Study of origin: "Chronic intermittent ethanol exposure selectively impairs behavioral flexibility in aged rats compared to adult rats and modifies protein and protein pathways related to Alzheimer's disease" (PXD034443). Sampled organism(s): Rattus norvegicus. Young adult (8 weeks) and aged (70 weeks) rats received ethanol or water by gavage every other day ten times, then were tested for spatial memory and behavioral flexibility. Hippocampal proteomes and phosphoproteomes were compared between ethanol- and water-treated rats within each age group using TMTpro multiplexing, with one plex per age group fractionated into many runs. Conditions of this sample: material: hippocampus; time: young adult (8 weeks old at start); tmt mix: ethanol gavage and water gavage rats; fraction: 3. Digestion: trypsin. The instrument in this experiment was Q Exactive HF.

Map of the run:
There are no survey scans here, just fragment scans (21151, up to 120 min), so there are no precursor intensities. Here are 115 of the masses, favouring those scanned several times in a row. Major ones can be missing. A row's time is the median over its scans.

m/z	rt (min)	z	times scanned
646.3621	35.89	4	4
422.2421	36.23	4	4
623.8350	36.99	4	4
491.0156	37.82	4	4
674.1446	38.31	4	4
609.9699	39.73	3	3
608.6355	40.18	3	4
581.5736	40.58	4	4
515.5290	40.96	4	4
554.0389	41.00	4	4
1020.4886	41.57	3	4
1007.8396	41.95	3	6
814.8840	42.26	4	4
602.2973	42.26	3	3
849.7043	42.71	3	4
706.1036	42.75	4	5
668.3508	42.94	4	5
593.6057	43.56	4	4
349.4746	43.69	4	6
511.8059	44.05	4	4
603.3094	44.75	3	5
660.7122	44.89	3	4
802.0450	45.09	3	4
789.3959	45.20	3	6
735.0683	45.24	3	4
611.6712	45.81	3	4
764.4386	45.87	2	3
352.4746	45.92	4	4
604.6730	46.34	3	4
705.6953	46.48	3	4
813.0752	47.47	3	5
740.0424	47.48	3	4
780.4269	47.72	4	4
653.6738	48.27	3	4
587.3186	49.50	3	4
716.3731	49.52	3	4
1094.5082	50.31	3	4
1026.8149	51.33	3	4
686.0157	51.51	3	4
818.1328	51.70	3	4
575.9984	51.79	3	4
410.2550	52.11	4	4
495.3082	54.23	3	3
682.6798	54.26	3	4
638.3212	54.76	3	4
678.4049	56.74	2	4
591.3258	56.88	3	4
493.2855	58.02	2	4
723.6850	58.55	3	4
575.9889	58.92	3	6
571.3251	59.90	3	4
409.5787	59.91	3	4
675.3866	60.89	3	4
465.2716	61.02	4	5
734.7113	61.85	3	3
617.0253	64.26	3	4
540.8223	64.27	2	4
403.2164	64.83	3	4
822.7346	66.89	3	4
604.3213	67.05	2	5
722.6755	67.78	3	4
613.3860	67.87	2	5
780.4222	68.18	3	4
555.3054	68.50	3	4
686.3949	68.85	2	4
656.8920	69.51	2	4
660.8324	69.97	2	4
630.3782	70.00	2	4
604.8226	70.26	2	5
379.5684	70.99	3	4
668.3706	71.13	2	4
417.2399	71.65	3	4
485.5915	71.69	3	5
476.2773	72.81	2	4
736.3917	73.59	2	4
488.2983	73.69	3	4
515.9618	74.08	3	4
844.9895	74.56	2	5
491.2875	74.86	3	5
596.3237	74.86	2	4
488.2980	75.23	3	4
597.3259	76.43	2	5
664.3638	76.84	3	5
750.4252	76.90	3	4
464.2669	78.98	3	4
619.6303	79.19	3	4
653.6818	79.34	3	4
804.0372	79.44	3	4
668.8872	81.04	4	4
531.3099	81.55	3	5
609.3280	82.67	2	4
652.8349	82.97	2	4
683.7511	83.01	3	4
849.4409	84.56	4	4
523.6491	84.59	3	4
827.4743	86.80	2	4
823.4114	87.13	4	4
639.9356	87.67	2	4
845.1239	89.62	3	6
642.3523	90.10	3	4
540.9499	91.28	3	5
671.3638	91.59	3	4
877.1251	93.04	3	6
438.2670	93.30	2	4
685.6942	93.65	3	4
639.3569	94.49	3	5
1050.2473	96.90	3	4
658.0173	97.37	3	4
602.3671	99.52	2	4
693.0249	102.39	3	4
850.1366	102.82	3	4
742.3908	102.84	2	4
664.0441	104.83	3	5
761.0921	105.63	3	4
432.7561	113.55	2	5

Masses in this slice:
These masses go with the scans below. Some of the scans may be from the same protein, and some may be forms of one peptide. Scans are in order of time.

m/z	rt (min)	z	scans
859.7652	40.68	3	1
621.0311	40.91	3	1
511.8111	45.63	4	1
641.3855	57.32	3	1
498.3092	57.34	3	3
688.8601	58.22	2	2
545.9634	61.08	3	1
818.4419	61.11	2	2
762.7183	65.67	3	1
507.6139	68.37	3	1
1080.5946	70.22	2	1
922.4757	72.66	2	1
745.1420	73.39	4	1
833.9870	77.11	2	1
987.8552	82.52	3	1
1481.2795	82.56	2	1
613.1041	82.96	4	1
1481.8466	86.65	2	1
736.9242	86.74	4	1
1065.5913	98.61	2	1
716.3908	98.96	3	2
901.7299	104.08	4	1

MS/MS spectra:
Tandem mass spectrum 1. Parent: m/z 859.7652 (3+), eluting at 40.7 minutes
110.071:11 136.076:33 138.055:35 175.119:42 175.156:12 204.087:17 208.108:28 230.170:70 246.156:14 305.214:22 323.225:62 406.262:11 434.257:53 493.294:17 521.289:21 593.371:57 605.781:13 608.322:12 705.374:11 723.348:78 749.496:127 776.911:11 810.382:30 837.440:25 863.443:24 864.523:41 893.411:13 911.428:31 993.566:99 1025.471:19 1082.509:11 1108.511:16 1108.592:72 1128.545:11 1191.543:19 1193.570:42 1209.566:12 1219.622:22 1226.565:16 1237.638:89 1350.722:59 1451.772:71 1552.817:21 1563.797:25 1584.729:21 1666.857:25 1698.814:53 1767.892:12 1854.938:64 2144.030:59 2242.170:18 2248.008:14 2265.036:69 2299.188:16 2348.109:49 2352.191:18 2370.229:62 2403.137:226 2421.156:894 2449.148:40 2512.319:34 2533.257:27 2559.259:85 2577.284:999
Identified fragments:
175.119 → y1
246.156 → y2
749.496 → y4
864.523 → y5
993.566 → y6
1108.592 → y7
1237.638 → y8
1350.722 → y9
1451.772 → y10
1552.817 → y11
776.911 → y11^2
1666.857 → y12
1767.892 → y13
1854.938 → y14
2144.030 → y17
434.257 → b1
521.289 → b2
608.322 → b3
723.348 → b4
810.382 → b5
911.428 → b6
1025.471 → b7
1584.729 → b12
1219.622 → y8-H2O
893.411 → b6-H2O
1108.511 → b8-H2O
1209.566 → b9-H2O
1193.570 → b17-NH3^2
406.262 → a1
493.294 → a2
2577.284 → parent
305.214 → whole tag
Proposed peptide: [TMTpro]-ESSDSTNTTIEDEDAK[TMTpro]AR (prob. 0.99)

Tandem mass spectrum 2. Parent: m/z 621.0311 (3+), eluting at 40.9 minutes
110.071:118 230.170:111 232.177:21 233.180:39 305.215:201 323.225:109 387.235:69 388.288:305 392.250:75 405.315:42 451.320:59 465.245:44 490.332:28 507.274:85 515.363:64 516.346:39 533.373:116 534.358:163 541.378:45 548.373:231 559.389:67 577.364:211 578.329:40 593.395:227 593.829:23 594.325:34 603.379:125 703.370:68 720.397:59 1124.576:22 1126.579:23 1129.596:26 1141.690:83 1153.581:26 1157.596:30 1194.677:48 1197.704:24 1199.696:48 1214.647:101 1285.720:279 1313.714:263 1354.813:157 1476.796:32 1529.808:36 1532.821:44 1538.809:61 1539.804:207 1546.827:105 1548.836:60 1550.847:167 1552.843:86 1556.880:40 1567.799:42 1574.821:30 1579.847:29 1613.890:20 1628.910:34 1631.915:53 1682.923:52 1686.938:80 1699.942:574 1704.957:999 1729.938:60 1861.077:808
Identified fragments:
451.320 → y1
548.373 → y2
1141.690 → y9
1354.813 → y11
392.250 → b1
507.274 → b2
720.397 → b4
1214.647 → b10
1313.714 → b11
703.370 → b4-NH3
1126.579 → b9-NH3
1285.720 → a11
1861.077 → parent
305.215 → whole tag
Proposed peptide: [TMTpro]-SN[Deamidated]GRPPTAGAVPK[TMTpro] (prob. 0.99)

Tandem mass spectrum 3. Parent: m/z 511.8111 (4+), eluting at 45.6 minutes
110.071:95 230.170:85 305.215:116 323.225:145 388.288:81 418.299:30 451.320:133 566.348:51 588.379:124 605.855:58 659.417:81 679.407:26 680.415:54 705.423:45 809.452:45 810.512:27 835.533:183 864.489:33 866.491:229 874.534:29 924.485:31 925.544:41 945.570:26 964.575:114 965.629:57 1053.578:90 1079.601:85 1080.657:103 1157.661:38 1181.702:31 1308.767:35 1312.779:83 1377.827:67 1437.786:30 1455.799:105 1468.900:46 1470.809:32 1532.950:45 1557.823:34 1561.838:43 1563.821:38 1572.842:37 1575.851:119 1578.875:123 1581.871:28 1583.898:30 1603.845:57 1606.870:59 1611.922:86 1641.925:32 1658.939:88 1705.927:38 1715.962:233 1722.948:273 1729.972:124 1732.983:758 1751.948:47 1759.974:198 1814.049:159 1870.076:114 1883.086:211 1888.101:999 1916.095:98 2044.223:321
Identified fragments:
451.320 → y1
566.348 → y2
835.533 → y4
964.575 → y5
1079.601 → y6
418.299 → b1
965.629 → b3
1080.657 → b4
705.423 → y3-NH3
2044.223 → parent
305.215 → whole tag
Proposed peptide: [TMTpro]-IK[TMTpro]DDEIRDK[TMTpro] (prob. 0.90)

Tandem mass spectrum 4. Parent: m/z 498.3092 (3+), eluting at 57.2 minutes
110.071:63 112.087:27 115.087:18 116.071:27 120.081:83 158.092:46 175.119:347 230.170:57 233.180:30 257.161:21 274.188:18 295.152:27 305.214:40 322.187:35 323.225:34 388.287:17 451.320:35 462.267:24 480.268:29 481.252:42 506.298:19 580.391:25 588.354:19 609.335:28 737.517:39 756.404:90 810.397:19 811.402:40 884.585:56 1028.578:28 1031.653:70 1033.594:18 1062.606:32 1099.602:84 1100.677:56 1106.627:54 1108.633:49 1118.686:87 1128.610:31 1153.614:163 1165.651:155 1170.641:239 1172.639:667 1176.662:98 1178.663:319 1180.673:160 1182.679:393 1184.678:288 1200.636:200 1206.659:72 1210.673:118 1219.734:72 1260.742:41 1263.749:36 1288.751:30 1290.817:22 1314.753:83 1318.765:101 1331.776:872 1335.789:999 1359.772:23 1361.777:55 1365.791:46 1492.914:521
Identified fragments:
175.119 → y1
274.188 → y2
462.267 → y4
609.335 → y5
756.404 → y6
737.517 → b1
884.585 → b2
1031.653 → b3
1118.686 → b4
1219.734 → b5
158.092 → y1-NH3
257.161 → y2-NH3
1100.677 → b4-H2O
1492.914 → parent
112.087 → immonium R-NH3
120.081 → immonium F
305.214 → whole tag
Proposed peptide: [TMTpro]-K[TMTpro]FFSTVR (prob. 0.90)

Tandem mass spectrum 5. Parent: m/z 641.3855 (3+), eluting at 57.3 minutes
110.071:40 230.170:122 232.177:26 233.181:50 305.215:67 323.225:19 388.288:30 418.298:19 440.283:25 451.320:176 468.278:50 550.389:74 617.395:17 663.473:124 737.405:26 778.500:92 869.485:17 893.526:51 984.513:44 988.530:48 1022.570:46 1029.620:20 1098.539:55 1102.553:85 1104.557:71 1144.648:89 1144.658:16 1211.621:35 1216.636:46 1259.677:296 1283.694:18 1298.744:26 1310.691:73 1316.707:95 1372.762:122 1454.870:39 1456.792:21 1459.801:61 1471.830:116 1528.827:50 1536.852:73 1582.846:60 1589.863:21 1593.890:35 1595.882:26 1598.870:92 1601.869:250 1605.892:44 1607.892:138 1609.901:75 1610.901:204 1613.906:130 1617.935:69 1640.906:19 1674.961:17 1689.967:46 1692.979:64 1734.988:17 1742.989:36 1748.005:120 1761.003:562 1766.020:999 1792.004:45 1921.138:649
Identified fragments:
451.320 → y1
550.389 → y2
663.473 → y3
778.500 → y4
893.526 → y5
1022.570 → y6
1454.870 → y7
468.278 → b1
1029.620 → b3
1144.648 → b4
1259.677 → b5
1372.762 → b6
1471.830 → b7
440.283 → a1
305.215 → whole tag
Proposed peptide: [TMTpro]-YK[TMTpro]EDDLVK[TMTpro] (prob. 0.99)

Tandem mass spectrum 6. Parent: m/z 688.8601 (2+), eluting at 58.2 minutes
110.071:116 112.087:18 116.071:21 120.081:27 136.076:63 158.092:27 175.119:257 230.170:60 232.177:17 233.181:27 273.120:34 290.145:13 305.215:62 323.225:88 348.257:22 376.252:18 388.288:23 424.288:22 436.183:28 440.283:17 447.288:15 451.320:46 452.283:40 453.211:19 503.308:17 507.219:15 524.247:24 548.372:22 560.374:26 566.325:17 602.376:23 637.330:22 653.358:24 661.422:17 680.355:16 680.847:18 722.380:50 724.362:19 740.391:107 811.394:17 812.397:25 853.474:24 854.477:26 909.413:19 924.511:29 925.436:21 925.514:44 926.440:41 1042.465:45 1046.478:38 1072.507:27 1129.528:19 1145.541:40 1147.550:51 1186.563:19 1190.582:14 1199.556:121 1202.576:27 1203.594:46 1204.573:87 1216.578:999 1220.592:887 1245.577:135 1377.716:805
Identified fragments:
175.119 → y1
290.145 → y2
453.211 → y3
524.247 → y4
637.330 → y5
724.362 → y6
811.394 → y7
925.436 → y8
452.283 → b1
566.325 → b2
653.358 → b3
740.391 → b4
853.474 → b5
924.511 → b6
158.092 → y1-NH3
273.120 → y2-NH3
436.183 → y3-NH3
507.219 → y4-NH3
722.380 → b4-H2O
424.288 → a1
112.087 → immonium R-NH3
120.081 → immonium F
136.076 → immonium Y
305.215 → whole tag
854.477 → b5 M+1
Proposed peptide: [TMTpro]-FNSSIAYDR (prob. 0.99)

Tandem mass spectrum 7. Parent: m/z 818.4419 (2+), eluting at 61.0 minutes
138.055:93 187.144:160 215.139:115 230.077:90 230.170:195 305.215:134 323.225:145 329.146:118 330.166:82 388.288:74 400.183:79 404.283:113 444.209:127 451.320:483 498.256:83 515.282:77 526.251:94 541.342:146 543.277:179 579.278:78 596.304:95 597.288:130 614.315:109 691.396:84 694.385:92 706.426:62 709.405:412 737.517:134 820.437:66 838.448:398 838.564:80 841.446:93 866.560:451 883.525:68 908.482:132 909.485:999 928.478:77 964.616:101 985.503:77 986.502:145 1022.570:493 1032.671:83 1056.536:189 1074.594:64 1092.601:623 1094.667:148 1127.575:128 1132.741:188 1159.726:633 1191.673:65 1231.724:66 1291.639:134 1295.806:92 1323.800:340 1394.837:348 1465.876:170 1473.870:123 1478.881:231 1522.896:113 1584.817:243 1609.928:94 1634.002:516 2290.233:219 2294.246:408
Identified fragments:
451.320 → y1
709.405 → y3
838.448 → y4
909.485 → y5
1022.570 → y6
215.139 → b2
330.166 → b3
444.209 → b4
543.277 → b5
614.315 → b6
691.396 → y3-H2O
820.437 → y4-H2O
526.251 → b5-NH3
596.304 → b6-H2O
597.288 → b6-NH3
187.144 → a2
515.282 → a5
329.146 → internal-DNV
400.183 → internal-DNVA
305.215 → whole tag
Proposed peptide: TLDNVAIAEEEK[TMTpro] (prob. 0.99)

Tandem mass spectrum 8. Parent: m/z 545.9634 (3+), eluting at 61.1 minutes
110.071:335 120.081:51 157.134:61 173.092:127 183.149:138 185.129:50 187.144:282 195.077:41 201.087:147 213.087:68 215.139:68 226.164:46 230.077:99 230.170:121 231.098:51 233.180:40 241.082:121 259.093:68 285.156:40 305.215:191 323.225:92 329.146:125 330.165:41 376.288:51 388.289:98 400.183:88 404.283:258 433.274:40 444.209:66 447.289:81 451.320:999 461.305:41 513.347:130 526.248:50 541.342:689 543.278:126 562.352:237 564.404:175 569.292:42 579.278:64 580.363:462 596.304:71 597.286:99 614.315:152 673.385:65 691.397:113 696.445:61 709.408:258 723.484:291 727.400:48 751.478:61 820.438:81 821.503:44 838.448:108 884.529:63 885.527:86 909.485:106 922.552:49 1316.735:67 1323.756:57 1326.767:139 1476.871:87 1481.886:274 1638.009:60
The same neutral mass as scan 7, in a different charge state and at about the same time. Shared peaks include scan 7's b3, b4, b5, b6, y1, y3, y4 and y5.
Identified fragments:
451.320 → y1
226.164 → y1^2
580.363 → y2
709.408 → y3
838.448 → y4
909.485 → y5
215.139 → b2
330.165 → b3
444.209 → b4
543.278 → b5
614.315 → b6
727.400 → b7
562.352 → y2-H2O
691.397 → y3-H2O
820.438 → y4-H2O
526.248 → b5-NH3
596.304 → b6-H2O
597.286 → b6-NH3
187.144 → a2
285.156 → internal-NVA
329.146 → internal-DNV
400.183 → internal-DNVA
305.215 → whole tag
Proposed peptide: TLDNVAIAEEEK[TMTpro] (prob. 0.99)

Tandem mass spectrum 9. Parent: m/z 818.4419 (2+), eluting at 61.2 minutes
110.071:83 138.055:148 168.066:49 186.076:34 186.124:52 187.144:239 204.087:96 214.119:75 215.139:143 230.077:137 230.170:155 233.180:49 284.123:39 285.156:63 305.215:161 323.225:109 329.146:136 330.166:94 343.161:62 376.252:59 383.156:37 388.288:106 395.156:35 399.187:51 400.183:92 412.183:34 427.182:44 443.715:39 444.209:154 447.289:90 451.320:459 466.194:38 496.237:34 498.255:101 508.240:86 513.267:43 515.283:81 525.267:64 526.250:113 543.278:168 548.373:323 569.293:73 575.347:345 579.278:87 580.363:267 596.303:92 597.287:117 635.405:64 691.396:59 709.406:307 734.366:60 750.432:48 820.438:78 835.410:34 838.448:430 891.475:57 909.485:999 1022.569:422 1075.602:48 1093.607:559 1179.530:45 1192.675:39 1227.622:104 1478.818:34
The same precursor as scan 7 and at about the same time. Recurring here: scan 7's b3, b4, b5, y1, y3, y4, y5 and y6.
Identified fragments:
451.320 → y1
580.363 → y2
709.406 → y3
838.448 → y4
909.485 → y5
1022.569 → y6
1093.607 → y7
1192.675 → y8
215.139 → b2
330.166 → b3
444.209 → b4
543.278 → b5
691.396 → y3-H2O
820.438 → y4-H2O
891.475 → y5-H2O
1075.602 → y7-H2O
427.182 → b4-NH3
525.267 → b5-H2O
526.250 → b5-NH3
596.303 → b6-H2O
597.287 → b6-NH3
187.144 → a2
515.283 → a5
186.124 → internal-NV-CO
214.119 → internal-NV
230.077 → internal-DN
285.156 → internal-NVA
329.146 → internal-DNV
343.161 → internal-LDN
400.183 → internal-DNVA
305.215 → whole tag
Proposed peptide: TLDNVAIAEEEK[TMTpro] (prob. 0.99)

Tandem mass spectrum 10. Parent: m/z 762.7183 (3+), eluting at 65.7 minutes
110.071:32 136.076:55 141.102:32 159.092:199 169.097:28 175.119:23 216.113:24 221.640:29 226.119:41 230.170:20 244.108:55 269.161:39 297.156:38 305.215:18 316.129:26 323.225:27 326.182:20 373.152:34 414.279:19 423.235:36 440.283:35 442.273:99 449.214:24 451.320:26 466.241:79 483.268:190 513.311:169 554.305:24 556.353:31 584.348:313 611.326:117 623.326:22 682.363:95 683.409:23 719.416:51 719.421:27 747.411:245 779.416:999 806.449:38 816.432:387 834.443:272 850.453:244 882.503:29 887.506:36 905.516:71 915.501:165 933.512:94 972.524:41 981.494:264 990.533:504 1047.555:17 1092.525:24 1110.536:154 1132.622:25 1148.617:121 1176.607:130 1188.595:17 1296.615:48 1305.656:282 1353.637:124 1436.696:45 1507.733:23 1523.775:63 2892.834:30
Identified fragments:
175.119 → y1
483.268 → y5
554.305 → y6
611.326 → y7
682.363 → y8
779.416 → y9
850.453 → y10
981.494 → y11
1110.536 → y12
1296.615 → y13
1353.637 → y14
442.273 → b1
221.640 → b1^2
513.311 → b2
584.348 → b3
747.411 → b4
834.443 → b5
933.512 → b6
990.533 → b7
1176.607 → b8
1305.656 → b9
1436.696 → b10
1507.733 → b11
466.241 → y5-NH3
1092.525 → y12-H2O
816.432 → b5-H2O
915.501 → b6-H2O
972.524 → b7-H2O
414.279 → a1
556.353 → a3
719.416 → a4
806.449 → a5
905.516 → a6
1148.617 → a8
141.102 → internal-AP-CO
169.097 → internal-AP
216.113 → internal-GW-CO
226.119 → internal-PAG
244.108 → internal-GW
297.156 → internal-APAG
316.129 → internal-WE
373.152 → internal-GWE
110.071 → immonium H
136.076 → immonium Y
159.092 → immonium W
305.215 → whole tag
Proposed peptide: [TMTpro]-HAAYSVGWEMAPAGAPGPGR (prob. 0.99)

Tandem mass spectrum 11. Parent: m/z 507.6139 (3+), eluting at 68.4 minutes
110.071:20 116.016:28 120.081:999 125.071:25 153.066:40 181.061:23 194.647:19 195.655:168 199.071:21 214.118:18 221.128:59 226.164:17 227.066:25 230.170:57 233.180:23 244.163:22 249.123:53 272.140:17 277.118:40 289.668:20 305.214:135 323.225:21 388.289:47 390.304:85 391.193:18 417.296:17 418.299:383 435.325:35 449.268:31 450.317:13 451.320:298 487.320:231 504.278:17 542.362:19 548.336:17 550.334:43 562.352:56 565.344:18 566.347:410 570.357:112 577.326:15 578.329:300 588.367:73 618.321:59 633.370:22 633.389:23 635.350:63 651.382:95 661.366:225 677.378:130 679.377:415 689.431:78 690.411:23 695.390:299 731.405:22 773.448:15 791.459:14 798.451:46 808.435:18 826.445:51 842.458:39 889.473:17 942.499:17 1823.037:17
Identified fragments:
451.320 → y1
226.164 → y1^2
566.347 → y2
695.390 → y3
842.458 → y4
418.299 → b1
578.329 → b2
679.377 → b3
826.445 → b4
548.336 → y2-H2O
677.378 → y3-H2O
661.366 → b3-H2O
808.435 → b4-H2O
390.304 → a1
550.334 → a2
651.382 → a3
798.451 → a4
221.128 → internal-TF-CO
249.123 → internal-TF
277.118 → internal-FE
120.081 → immonium F
305.214 → whole tag
Proposed peptide: [TMTpro]-IC[Carbamidomethyl]TFEDK[TMTpro] (prob. 0.99)

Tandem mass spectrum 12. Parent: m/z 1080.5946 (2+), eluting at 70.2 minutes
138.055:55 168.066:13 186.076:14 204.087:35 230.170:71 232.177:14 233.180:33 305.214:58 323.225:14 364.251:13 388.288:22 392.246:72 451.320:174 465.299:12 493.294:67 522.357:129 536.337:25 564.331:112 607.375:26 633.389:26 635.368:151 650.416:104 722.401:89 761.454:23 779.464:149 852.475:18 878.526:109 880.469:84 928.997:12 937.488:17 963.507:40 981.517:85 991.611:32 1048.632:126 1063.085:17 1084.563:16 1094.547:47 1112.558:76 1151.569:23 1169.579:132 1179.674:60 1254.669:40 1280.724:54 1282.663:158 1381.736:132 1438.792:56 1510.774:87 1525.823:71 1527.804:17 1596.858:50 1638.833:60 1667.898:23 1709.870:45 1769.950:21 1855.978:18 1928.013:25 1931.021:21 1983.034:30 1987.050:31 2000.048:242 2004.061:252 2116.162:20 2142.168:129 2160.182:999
Identified fragments:
451.320 → y1
522.357 → y2
650.416 → y3
779.464 → y4
878.526 → y5
991.611 → y6
1048.632 → y7
1179.674 → y8
1280.724 → y9
1438.792 → y11
1525.823 → y12
1596.858 → y13
1667.898 → y14
392.246 → b1
493.294 → b2
564.331 → b3
635.368 → b4
722.401 → b5
880.469 → b7
981.517 → b8
1112.558 → b9
1169.579 → b10
1282.663 → b11
1381.736 → b12
1510.774 → b13
1638.833 → b14
1709.870 → b15
633.389 → y3-NH3
761.454 → y4-H2O
963.507 → b8-H2O
1094.547 → b9-H2O
1151.569 → b10-H2O
364.251 → a1
465.299 → a2
536.337 → a3
607.375 → a4
852.475 → a7
1084.563 → a9
1254.669 → a11
2160.182 → parent
305.214 → whole tag
Proposed peptide: [TMTpro]-STAASGTTMGLVEQAK[TMTpro] (prob. 0.99)

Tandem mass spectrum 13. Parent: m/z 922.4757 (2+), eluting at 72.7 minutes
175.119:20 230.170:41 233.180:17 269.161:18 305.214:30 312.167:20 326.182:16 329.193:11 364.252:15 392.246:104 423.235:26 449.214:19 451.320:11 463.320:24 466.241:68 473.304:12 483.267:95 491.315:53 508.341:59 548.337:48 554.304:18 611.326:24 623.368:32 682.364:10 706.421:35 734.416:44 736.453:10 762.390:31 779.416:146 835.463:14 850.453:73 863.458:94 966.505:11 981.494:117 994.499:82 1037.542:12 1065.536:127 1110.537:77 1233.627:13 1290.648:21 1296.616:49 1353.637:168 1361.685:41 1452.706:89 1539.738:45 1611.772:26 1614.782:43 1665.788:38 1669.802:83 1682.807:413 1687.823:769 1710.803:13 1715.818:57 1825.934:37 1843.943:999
Compared with scan 10, this peptide measures about 442.20 Da lighter. The peaks in common include that scan's y7, y8, y9, y10, y11, y12, y13 and y14. Shifted by that mass: scan 10's b5 to 392.246 (b1 here), b6 to 491.315 (b2 here), b7 to 548.337 (b3 here), b8 to 734.416 (b4 here), b9 to 863.458 (b5 here).
Identified fragments:
175.119 → y1
329.193 → y3
483.267 → y5
554.304 → y6
611.326 → y7
682.364 → y8
779.416 → y9
850.453 → y10
981.494 → y11
1110.537 → y12
1296.616 → y13
1353.637 → y14
1452.706 → y15
392.246 → b1
491.315 → b2
548.337 → b3
734.416 → b4
863.458 → b5
994.499 → b6
1065.536 → b7
1233.627 → b9
1290.648 → b10
1361.685 → b11
312.167 → y3-NH3
466.241 → y5-NH3
762.390 → y9-NH3
473.304 → b2-H2O
364.252 → a1
463.320 → a2
706.421 → a4
835.463 → a5
966.505 → a6
1037.542 → a7
1843.943 → parent
305.214 → whole tag
Proposed peptide: [TMTpro]-SVGWEMAPAGAPGPGR (prob. 0.99)

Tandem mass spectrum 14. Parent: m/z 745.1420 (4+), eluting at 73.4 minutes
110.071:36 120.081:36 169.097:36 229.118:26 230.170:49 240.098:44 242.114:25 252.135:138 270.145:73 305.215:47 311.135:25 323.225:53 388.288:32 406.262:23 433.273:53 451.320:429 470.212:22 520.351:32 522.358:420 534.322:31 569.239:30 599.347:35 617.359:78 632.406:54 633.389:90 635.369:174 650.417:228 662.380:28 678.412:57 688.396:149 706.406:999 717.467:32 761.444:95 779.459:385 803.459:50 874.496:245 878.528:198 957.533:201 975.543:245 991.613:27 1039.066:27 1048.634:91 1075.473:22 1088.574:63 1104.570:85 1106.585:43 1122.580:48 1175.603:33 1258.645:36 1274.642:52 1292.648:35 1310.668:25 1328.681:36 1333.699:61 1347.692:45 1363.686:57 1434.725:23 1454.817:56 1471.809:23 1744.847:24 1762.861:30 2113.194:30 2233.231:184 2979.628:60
Against scan 12, the neutral mass is about 817.36 Da heavier. Shared peaks include that scan's y1, y2, y3, y4, y5, y6 and y7. Moved by the same mass: scan 12's b2 to 1310.668 (b10 here).
Identified fragments:
451.320 → y1
522.358 → y2
650.417 → y3
779.459 → y4
878.528 → y5
991.613 → y6
1048.634 → y7
433.273 → b1
534.322 → b2
635.369 → b3
706.406 → b4
803.459 → b5
874.496 → b6
975.543 → b7
1122.580 → b8
1310.668 → b10
632.406 → y3-H2O
633.389 → y3-NH3
761.444 → y4-H2O
617.359 → b3-H2O
688.396 → b4-H2O
957.533 → b7-H2O
1104.570 → b8-H2O
1292.648 → b10-H2O
1363.686 → b11-H2O
1434.725 → b12-H2O
678.412 → a4
169.097 → internal-AP
229.118 → internal-VE
252.135 → internal-TAP-H2O
270.145 → internal-TAP
305.215 → whole tag
Proposed peptide: [TMTpro]-QTTAPATM[Oxidation]STAASGTTMGLVEQAK[TMTpro] (prob. 0.85); [TMTpro]-QTTAPATMSTAASGTTM[Oxidation]GLVEQAK[TMTpro] (prob. 0.10)

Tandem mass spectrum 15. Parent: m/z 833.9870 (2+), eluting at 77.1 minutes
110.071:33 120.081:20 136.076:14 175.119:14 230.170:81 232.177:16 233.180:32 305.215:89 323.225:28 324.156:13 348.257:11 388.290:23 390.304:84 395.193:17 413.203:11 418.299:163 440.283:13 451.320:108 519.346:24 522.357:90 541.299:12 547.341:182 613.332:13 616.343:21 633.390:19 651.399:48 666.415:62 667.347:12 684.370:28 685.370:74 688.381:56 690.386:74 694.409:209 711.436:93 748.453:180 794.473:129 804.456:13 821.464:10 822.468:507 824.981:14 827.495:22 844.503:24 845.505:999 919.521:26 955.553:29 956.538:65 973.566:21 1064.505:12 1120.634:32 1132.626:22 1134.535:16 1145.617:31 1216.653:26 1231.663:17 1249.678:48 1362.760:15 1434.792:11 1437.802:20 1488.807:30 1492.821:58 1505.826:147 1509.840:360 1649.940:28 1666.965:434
Identified fragments:
451.320 → y1
522.357 → y2
651.399 → y3
748.453 → y4
845.505 → y5
973.566 → y6
1120.634 → y7
1249.678 → y8
418.299 → b1
547.341 → b2
694.409 → b3
822.468 → b4
919.521 → b5
1145.617 → b7
1216.653 → b8
633.390 → y3-H2O
827.495 → y5-H2O
955.553 → y6-H2O
956.538 → y6-NH3
1231.663 → y8-H2O
804.456 → b4-H2O
390.304 → a1
519.346 → a2
666.415 → a3
794.473 → a4
824.981 → parent-H2O^2
1666.965 → parent
324.156 → internal-PPE
395.193 → internal-PPEA
120.081 → immonium F
305.215 → whole tag
Proposed peptide: [TMTpro]-IEFQPPEAK[TMTpro] (prob. 0.99)

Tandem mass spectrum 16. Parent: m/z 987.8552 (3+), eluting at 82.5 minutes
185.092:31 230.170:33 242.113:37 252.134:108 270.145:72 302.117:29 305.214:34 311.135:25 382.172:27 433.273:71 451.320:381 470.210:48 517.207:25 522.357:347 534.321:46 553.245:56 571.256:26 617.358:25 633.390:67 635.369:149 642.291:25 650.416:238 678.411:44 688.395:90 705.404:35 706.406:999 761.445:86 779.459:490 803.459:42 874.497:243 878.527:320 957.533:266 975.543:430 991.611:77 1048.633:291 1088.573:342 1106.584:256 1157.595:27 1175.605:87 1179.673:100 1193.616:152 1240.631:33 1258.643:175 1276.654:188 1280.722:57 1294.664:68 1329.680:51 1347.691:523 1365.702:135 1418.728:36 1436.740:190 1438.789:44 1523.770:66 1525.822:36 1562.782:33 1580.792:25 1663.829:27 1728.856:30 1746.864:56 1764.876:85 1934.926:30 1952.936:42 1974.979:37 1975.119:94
Compared with scan 14, the neutral mass is about 16.00 Da lighter. Shared peaks include that scan's b7, y1, y2, y3, y4, y5, y6 and y7. Shifted by that mass: that scan's b8 to 1106.584, b10 to 1294.664.
Identified fragments:
451.320 → y1
522.357 → y2
650.416 → y3
779.459 → y4
878.527 → y5
991.611 → y6
1048.633 → y7
1179.673 → y8
1280.722 → y9
1438.789 → y11
1525.822 → y12
433.273 → b1
534.321 → b2
635.369 → b3
706.406 → b4
803.459 → b5
874.497 → b6
975.543 → b7
1106.584 → b8
1193.616 → b9
1294.664 → b10
1365.702 → b11
1436.740 → b12
1523.770 → b13
1580.792 → b14
633.390 → y3-NH3
761.445 → y4-H2O
617.358 → b3-H2O
688.395 → b4-H2O
957.533 → b7-H2O
1088.573 → b8-H2O
1175.605 → b9-H2O
1276.654 → b10-H2O
1347.691 → b11-H2O
1418.728 → b12-H2O
1562.782 → b14-H2O
1663.829 → b15-H2O
1764.876 → b16-H2O
1952.936 → b18-H2O
678.411 → a4
252.134 → internal-TAP-H2O
270.145 → internal-TAP
305.214 → whole tag
Proposed peptide: [TMTpro]-QTTAPATMSTAASGTTMGLVEQAK[TMTpro] (prob. 0.99)

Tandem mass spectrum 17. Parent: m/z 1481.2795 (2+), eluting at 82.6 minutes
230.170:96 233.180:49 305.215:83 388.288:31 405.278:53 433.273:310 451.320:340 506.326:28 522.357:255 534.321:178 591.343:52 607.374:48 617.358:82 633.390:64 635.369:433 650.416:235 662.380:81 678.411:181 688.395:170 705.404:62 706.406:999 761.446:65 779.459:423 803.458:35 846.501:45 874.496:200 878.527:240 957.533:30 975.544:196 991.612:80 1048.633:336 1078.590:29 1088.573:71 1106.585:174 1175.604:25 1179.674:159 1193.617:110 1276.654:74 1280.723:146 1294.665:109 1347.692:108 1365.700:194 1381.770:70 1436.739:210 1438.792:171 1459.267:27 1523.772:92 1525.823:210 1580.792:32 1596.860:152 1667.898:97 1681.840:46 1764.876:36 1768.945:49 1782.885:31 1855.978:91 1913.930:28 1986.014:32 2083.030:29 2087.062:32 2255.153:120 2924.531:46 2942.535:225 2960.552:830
The same neutral mass as scan 16, in a different charge state and at about the same time. Shared peaks include scan 16's y4, y5, y6, y7, y8, y9, y11 and y12.
Identified fragments:
451.320 → y1
522.357 → y2
650.416 → y3
779.459 → y4
878.527 → y5
991.612 → y6
1048.633 → y7
1179.674 → y8
1280.723 → y9
1381.770 → y10
1438.792 → y11
1525.823 → y12
1596.860 → y13
1667.898 → y14
1768.945 → y15
1855.978 → y16
433.273 → b1
534.321 → b2
635.369 → b3
706.406 → b4
803.458 → b5
874.496 → b6
975.544 → b7
1106.585 → b8
1193.617 → b9
1294.665 → b10
1365.700 → b11
1436.739 → b12
1523.772 → b13
1580.792 → b14
1681.840 → b15
1782.885 → b16
1913.930 → b17
633.390 → y3-NH3
761.446 → y4-H2O
617.358 → b3-H2O
688.395 → b4-H2O
957.533 → b7-H2O
1088.573 → b8-H2O
1175.604 → b9-H2O
1276.654 → b10-H2O
1347.692 → b11-H2O
1764.876 → b16-H2O
405.278 → a1
506.326 → a2
607.374 → a3
678.411 → a4
846.501 → a6
1078.590 → a8
305.215 → whole tag
Proposed peptide: [TMTpro]-QTTAPATMSTAASGTTMGLVEQAK[TMTpro] (prob. 0.99)

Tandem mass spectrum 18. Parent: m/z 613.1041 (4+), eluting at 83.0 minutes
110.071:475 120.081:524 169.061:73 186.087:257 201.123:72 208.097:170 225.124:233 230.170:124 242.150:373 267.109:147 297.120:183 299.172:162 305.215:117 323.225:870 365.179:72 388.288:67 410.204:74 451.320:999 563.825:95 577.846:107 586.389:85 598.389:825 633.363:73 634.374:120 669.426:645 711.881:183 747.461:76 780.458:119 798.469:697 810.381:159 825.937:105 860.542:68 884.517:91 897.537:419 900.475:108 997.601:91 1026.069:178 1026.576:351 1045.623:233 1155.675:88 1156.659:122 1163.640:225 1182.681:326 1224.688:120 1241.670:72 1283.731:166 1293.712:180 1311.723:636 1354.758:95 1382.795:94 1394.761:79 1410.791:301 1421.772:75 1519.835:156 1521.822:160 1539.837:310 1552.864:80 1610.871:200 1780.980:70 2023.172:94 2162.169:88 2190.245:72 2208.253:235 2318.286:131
Identified fragments:
451.320 → y1
598.389 → y2
669.426 → y3
798.469 → y4
897.537 → y5
1026.576 → y6
1163.640 → y7
1552.864 → b11
1780.980 → b13
780.458 → y4-H2O
299.172 → internal-GQL
110.071 → immonium H
120.081 → immonium F
305.215 → whole tag
Proposed peptide: [TMTpro]-LQGQLLSIEHEVEAFK[TMTpro] (prob. 0.90)

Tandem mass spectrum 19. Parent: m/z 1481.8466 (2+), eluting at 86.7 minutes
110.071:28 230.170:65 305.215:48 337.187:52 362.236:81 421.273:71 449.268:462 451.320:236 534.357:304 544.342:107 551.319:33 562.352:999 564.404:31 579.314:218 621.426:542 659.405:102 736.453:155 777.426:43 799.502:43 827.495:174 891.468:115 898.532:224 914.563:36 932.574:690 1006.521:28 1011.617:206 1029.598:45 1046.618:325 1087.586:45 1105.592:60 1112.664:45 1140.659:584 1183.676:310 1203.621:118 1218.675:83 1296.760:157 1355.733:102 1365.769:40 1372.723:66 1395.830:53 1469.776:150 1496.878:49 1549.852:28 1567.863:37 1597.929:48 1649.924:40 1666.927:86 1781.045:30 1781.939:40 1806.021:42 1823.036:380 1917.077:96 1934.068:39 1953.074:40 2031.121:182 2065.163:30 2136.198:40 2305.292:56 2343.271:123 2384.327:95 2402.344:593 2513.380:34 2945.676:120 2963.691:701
Identified fragments:
451.320 → y1
564.404 → y2
621.426 → y3
736.453 → y4
932.574 → y6
1046.618 → y7
1183.676 → y8
1296.760 → y9
1395.830 → y10
1496.878 → y11
1597.929 → y12
1823.036 → y14
2065.163 → y16
2136.198 → y17
362.236 → b1
449.268 → b2
562.352 → b3
659.405 → b4
827.495 → b6
898.532 → b7
1011.617 → b8
1140.659 → b9
1365.769 → b11
1567.863 → b13
1666.927 → b14
1917.077 → b16
2031.121 → b17
914.563 → y6-H2O
1029.598 → y7-NH3
1806.021 → y14-NH3
1934.068 → y15-H2O
2384.327 → y20-NH3
544.342 → b3-H2O
1549.852 → b13-H2O
421.273 → a2
534.357 → a3
799.502 → a6
1112.664 → a9
337.187 → internal-PPAA
579.314 → internal-PPAALE
110.071 → immonium H
305.215 → whole tag
Proposed peptide: [TMTpro]-GSLPPAALEPQTTVIHNPVDGIK[TMTpro] (prob. 0.99)

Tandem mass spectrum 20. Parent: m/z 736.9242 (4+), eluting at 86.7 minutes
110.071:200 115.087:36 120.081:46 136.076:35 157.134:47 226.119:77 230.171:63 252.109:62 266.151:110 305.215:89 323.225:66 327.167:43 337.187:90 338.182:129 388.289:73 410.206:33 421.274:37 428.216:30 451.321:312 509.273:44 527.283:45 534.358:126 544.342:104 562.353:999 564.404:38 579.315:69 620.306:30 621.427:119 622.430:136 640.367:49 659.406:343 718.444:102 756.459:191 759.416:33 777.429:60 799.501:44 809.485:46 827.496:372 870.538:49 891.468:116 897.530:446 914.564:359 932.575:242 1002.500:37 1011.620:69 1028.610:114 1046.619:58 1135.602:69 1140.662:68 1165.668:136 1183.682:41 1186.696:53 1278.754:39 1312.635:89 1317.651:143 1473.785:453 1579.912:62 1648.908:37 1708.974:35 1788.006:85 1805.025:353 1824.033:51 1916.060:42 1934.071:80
Identified fragments: none
Proposed peptide: not identified

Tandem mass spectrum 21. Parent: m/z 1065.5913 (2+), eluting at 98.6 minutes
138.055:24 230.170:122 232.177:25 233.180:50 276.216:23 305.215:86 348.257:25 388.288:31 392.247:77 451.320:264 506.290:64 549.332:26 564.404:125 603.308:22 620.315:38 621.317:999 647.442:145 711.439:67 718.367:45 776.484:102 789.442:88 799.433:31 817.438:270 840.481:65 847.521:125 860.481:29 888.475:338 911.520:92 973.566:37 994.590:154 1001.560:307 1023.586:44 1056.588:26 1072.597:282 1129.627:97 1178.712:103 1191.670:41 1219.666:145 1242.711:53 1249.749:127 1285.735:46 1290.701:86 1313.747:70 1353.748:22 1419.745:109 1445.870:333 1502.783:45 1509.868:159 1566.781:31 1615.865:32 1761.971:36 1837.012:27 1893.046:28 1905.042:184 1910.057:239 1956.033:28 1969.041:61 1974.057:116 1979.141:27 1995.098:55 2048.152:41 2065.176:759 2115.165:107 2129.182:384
Identified fragments:
451.320 → y1
564.404 → y2
711.439 → y3
840.481 → y4
911.520 → y5
1129.627 → y7
1242.711 → y8
1313.747 → y9
1509.868 → y11
392.247 → b1
506.290 → b2
621.317 → b3
718.367 → b4
817.438 → b5
888.475 → b6
1001.560 → b7
1072.597 → b8
1219.666 → b9
1290.701 → b10
1419.745 → b11
1566.781 → b12
647.442 → y3-CH4SO
776.484 → y4-CH4SO
847.521 → y5-CH4SO
994.590 → y6-CH4SO
1178.712 → y8-CH4SO
1249.749 → y9-CH4SO
1445.870 → y11-CH4SO
603.308 → b3-H2O
799.433 → b5-H2O
1502.783 → b12-CH4SO
1615.865 → b13-CH4SO
789.442 → a5
860.481 → a6
973.566 → a7
1191.670 → a9
1056.588 → parent-H2O^2
305.215 → whole tag
Proposed peptide: [TMTpro]-SNDPVALAFAEM[Oxidation]LK[TMTpro] (prob. 0.99)

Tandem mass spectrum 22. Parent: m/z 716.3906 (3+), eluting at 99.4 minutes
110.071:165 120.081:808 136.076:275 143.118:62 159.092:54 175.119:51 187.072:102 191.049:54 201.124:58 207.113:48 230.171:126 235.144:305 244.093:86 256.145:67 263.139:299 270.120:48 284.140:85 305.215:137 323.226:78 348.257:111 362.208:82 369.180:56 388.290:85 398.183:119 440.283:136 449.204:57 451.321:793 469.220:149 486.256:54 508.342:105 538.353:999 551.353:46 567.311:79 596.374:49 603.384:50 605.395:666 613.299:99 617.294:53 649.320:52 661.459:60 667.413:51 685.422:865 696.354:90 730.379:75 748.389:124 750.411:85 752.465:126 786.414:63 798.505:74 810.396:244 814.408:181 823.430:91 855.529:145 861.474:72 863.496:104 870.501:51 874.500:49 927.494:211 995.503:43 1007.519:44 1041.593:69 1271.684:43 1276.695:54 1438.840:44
Identified fragments:
451.321 → y1
538.353 → y2
685.422 → y3
798.505 → y4
855.529 → y5
1041.593 → y7
263.139 → b2
362.208 → b3
748.389 → b7
861.474 → b8
667.413 → y3-H2O
617.294 → b6-H2O
730.379 → b7-H2O
235.144 → a2
187.072 → internal-AD
201.124 → internal-SL
244.093 → internal-GEG
449.204 → internal-YVAD
120.081 → immonium F
136.076 → immonium Y
305.215 → whole tag
Proposed peptide: VYVADSLISSAGEGLFSK[TMTpro] (prob. 0.99)

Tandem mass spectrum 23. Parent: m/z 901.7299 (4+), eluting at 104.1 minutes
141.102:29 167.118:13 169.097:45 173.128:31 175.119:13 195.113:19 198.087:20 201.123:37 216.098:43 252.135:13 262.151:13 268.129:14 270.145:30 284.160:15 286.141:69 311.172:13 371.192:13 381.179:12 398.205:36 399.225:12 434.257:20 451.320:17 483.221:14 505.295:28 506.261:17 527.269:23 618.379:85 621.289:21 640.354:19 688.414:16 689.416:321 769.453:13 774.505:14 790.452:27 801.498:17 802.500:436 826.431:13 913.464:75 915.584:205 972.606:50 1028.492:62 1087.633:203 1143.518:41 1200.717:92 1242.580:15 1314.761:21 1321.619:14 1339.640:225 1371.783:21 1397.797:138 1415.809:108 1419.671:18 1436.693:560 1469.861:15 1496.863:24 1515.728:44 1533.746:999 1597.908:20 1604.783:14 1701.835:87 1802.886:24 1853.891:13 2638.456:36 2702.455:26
Identified fragments:
175.119 → y1
262.151 → y2
527.269 → y4
640.354 → y5
826.431 → y6
913.464 → y7
1028.492 → y8
1143.518 → y9
1242.580 → y10
1339.640 → y11
1436.693 → y12
1533.746 → y13
1604.783 → y14
1701.835 → y15
1802.886 → y16
434.257 → b1
505.295 → b2
618.379 → b3
689.416 → b4
802.500 → b5
915.584 → b6
972.606 → b7
1087.633 → b8
1200.717 → b9
1314.761 → b10
1415.809 → b11
1321.619 → y11-H2O
1419.671 → y12-NH3
1515.728 → y13-H2O
1397.797 → b11-H2O
1496.863 → b12-H2O
1597.908 → b13-H2O
774.505 → a5
141.102 → internal-PA-CO
167.118 → internal-PP-CO
169.097 → internal-PA
173.128 → internal-TV-CO
195.113 → internal-PP
198.087 → internal-NT-H2O
201.123 → internal-TV
216.098 → internal-NT
252.135 → internal-TPA-H2O
270.145 → internal-TPA
286.141 → internal-IGD
399.225 → internal-IIGD
506.261 → internal-PPPVD
621.289 → internal-PPPVDD
Proposed peptide: [TMTpro]-EALAIIGDINTVTVSTPAPPPVDDSWLQHSR (prob. 0.99)

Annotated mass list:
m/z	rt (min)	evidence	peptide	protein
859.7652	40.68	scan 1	[TMTpro]-ESSDSTNTTIEDEDAK[TMTpro]AR	Camk2b
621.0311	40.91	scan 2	[TMTpro]-SN[Deamidated]GRPPTAGAVPK[TMTpro]	Tmem63b
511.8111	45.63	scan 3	[TMTpro]-IK[TMTpro]DDEIRDK[TMTpro]	Tmem63b
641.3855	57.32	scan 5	[TMTpro]-YK[TMTpro]EDDLVK[TMTpro]	Tmem63b
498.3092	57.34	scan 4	[TMTpro]-K[TMTpro]FFSTVR	Ube2o
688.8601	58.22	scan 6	[TMTpro]-FNSSIAYDR	Asl
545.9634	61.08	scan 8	TLDNVAIAEEEK[TMTpro]	Ube2o
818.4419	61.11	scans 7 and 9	TLDNVAIAEEEK[TMTpro]	Ube2o
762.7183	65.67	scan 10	[TMTpro]-HAAYSVGWEMAPAGAPGPGR	Igsf8
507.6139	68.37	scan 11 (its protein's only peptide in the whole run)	[TMTpro]-IC[Carbamidomethyl]TFEDK[TMTpro]	Epm2aip1 (rests on one peptide)
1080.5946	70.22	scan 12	[TMTpro]-STAASGTTMGLVEQAK[TMTpro]	Camk2b
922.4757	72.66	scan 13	[TMTpro]-SVGWEMAPAGAPGPGR	Igsf8
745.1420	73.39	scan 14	[TMTpro]-QTTAPATM[Oxidation]STAASGTTMGLVEQAK[TMTpro] (site uncertain)	Camk2b
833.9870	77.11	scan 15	[TMTpro]-IEFQPPEAK[TMTpro]	Ube2o
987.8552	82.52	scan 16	[TMTpro]-QTTAPATMSTAASGTTMGLVEQAK[TMTpro]	Camk2b
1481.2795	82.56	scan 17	[TMTpro]-QTTAPATMSTAASGTTMGLVEQAK[TMTpro]	Camk2b
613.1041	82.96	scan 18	[TMTpro]-LQGQLLSIEHEVEAFK[TMTpro]	Dnm3
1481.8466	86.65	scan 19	[TMTpro]-GSLPPAALEPQTTVIHNPVDGIK[TMTpro]	Camk2b
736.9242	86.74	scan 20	unknown	-
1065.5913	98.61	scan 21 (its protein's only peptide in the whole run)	[TMTpro]-SNDPVALAFAEM[Oxidation]LK[TMTpro]	Tmod2 (rests on one peptide)
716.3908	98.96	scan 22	VYVADSLISSAGEGLFSK[TMTpro]	Setd7
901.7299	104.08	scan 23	[TMTpro]-EALAIIGDINTVTVSTPAPPPVDDSWLQHSR	Dnm3

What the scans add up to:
- Scans 1, 12, 14, 16, 17 and 19: 4 peptides of Calcium/calmodulin-dependent protein kinase type II subunit beta (Camk2b, P08413). These scans cover residues 319-342 and 370-410 of its 542 residues.
- Scans 2, 3 and 5: 3 peptides of Transmembrane protein 63B (Tmem63b, A0ABK0LLA6). These scans cover residues 135-143, 232-239 and 755-767 of its 845 residues.
- Scans 4, 7, 8, 9 and 15: 3 peptides of (E3-independent) E2 ubiquitin-conjugating enzyme (Ube2o, A0A8I6A0W6). These scans cover residues 867-878 and 944-959 of its 1291 residues.
- Scans 10 and 13: 2 peptides of Immunoglobulin superfamily member 8 (Igsf8, A0A8I6ANQ3). These scans cover residues 386-405 of its 661 residues.
- Scans 18 and 23: 2 peptides of Dynamin-3 (Dnm3, Q08877). These scans cover residues 300-315 and 737-767 of its 869 residues.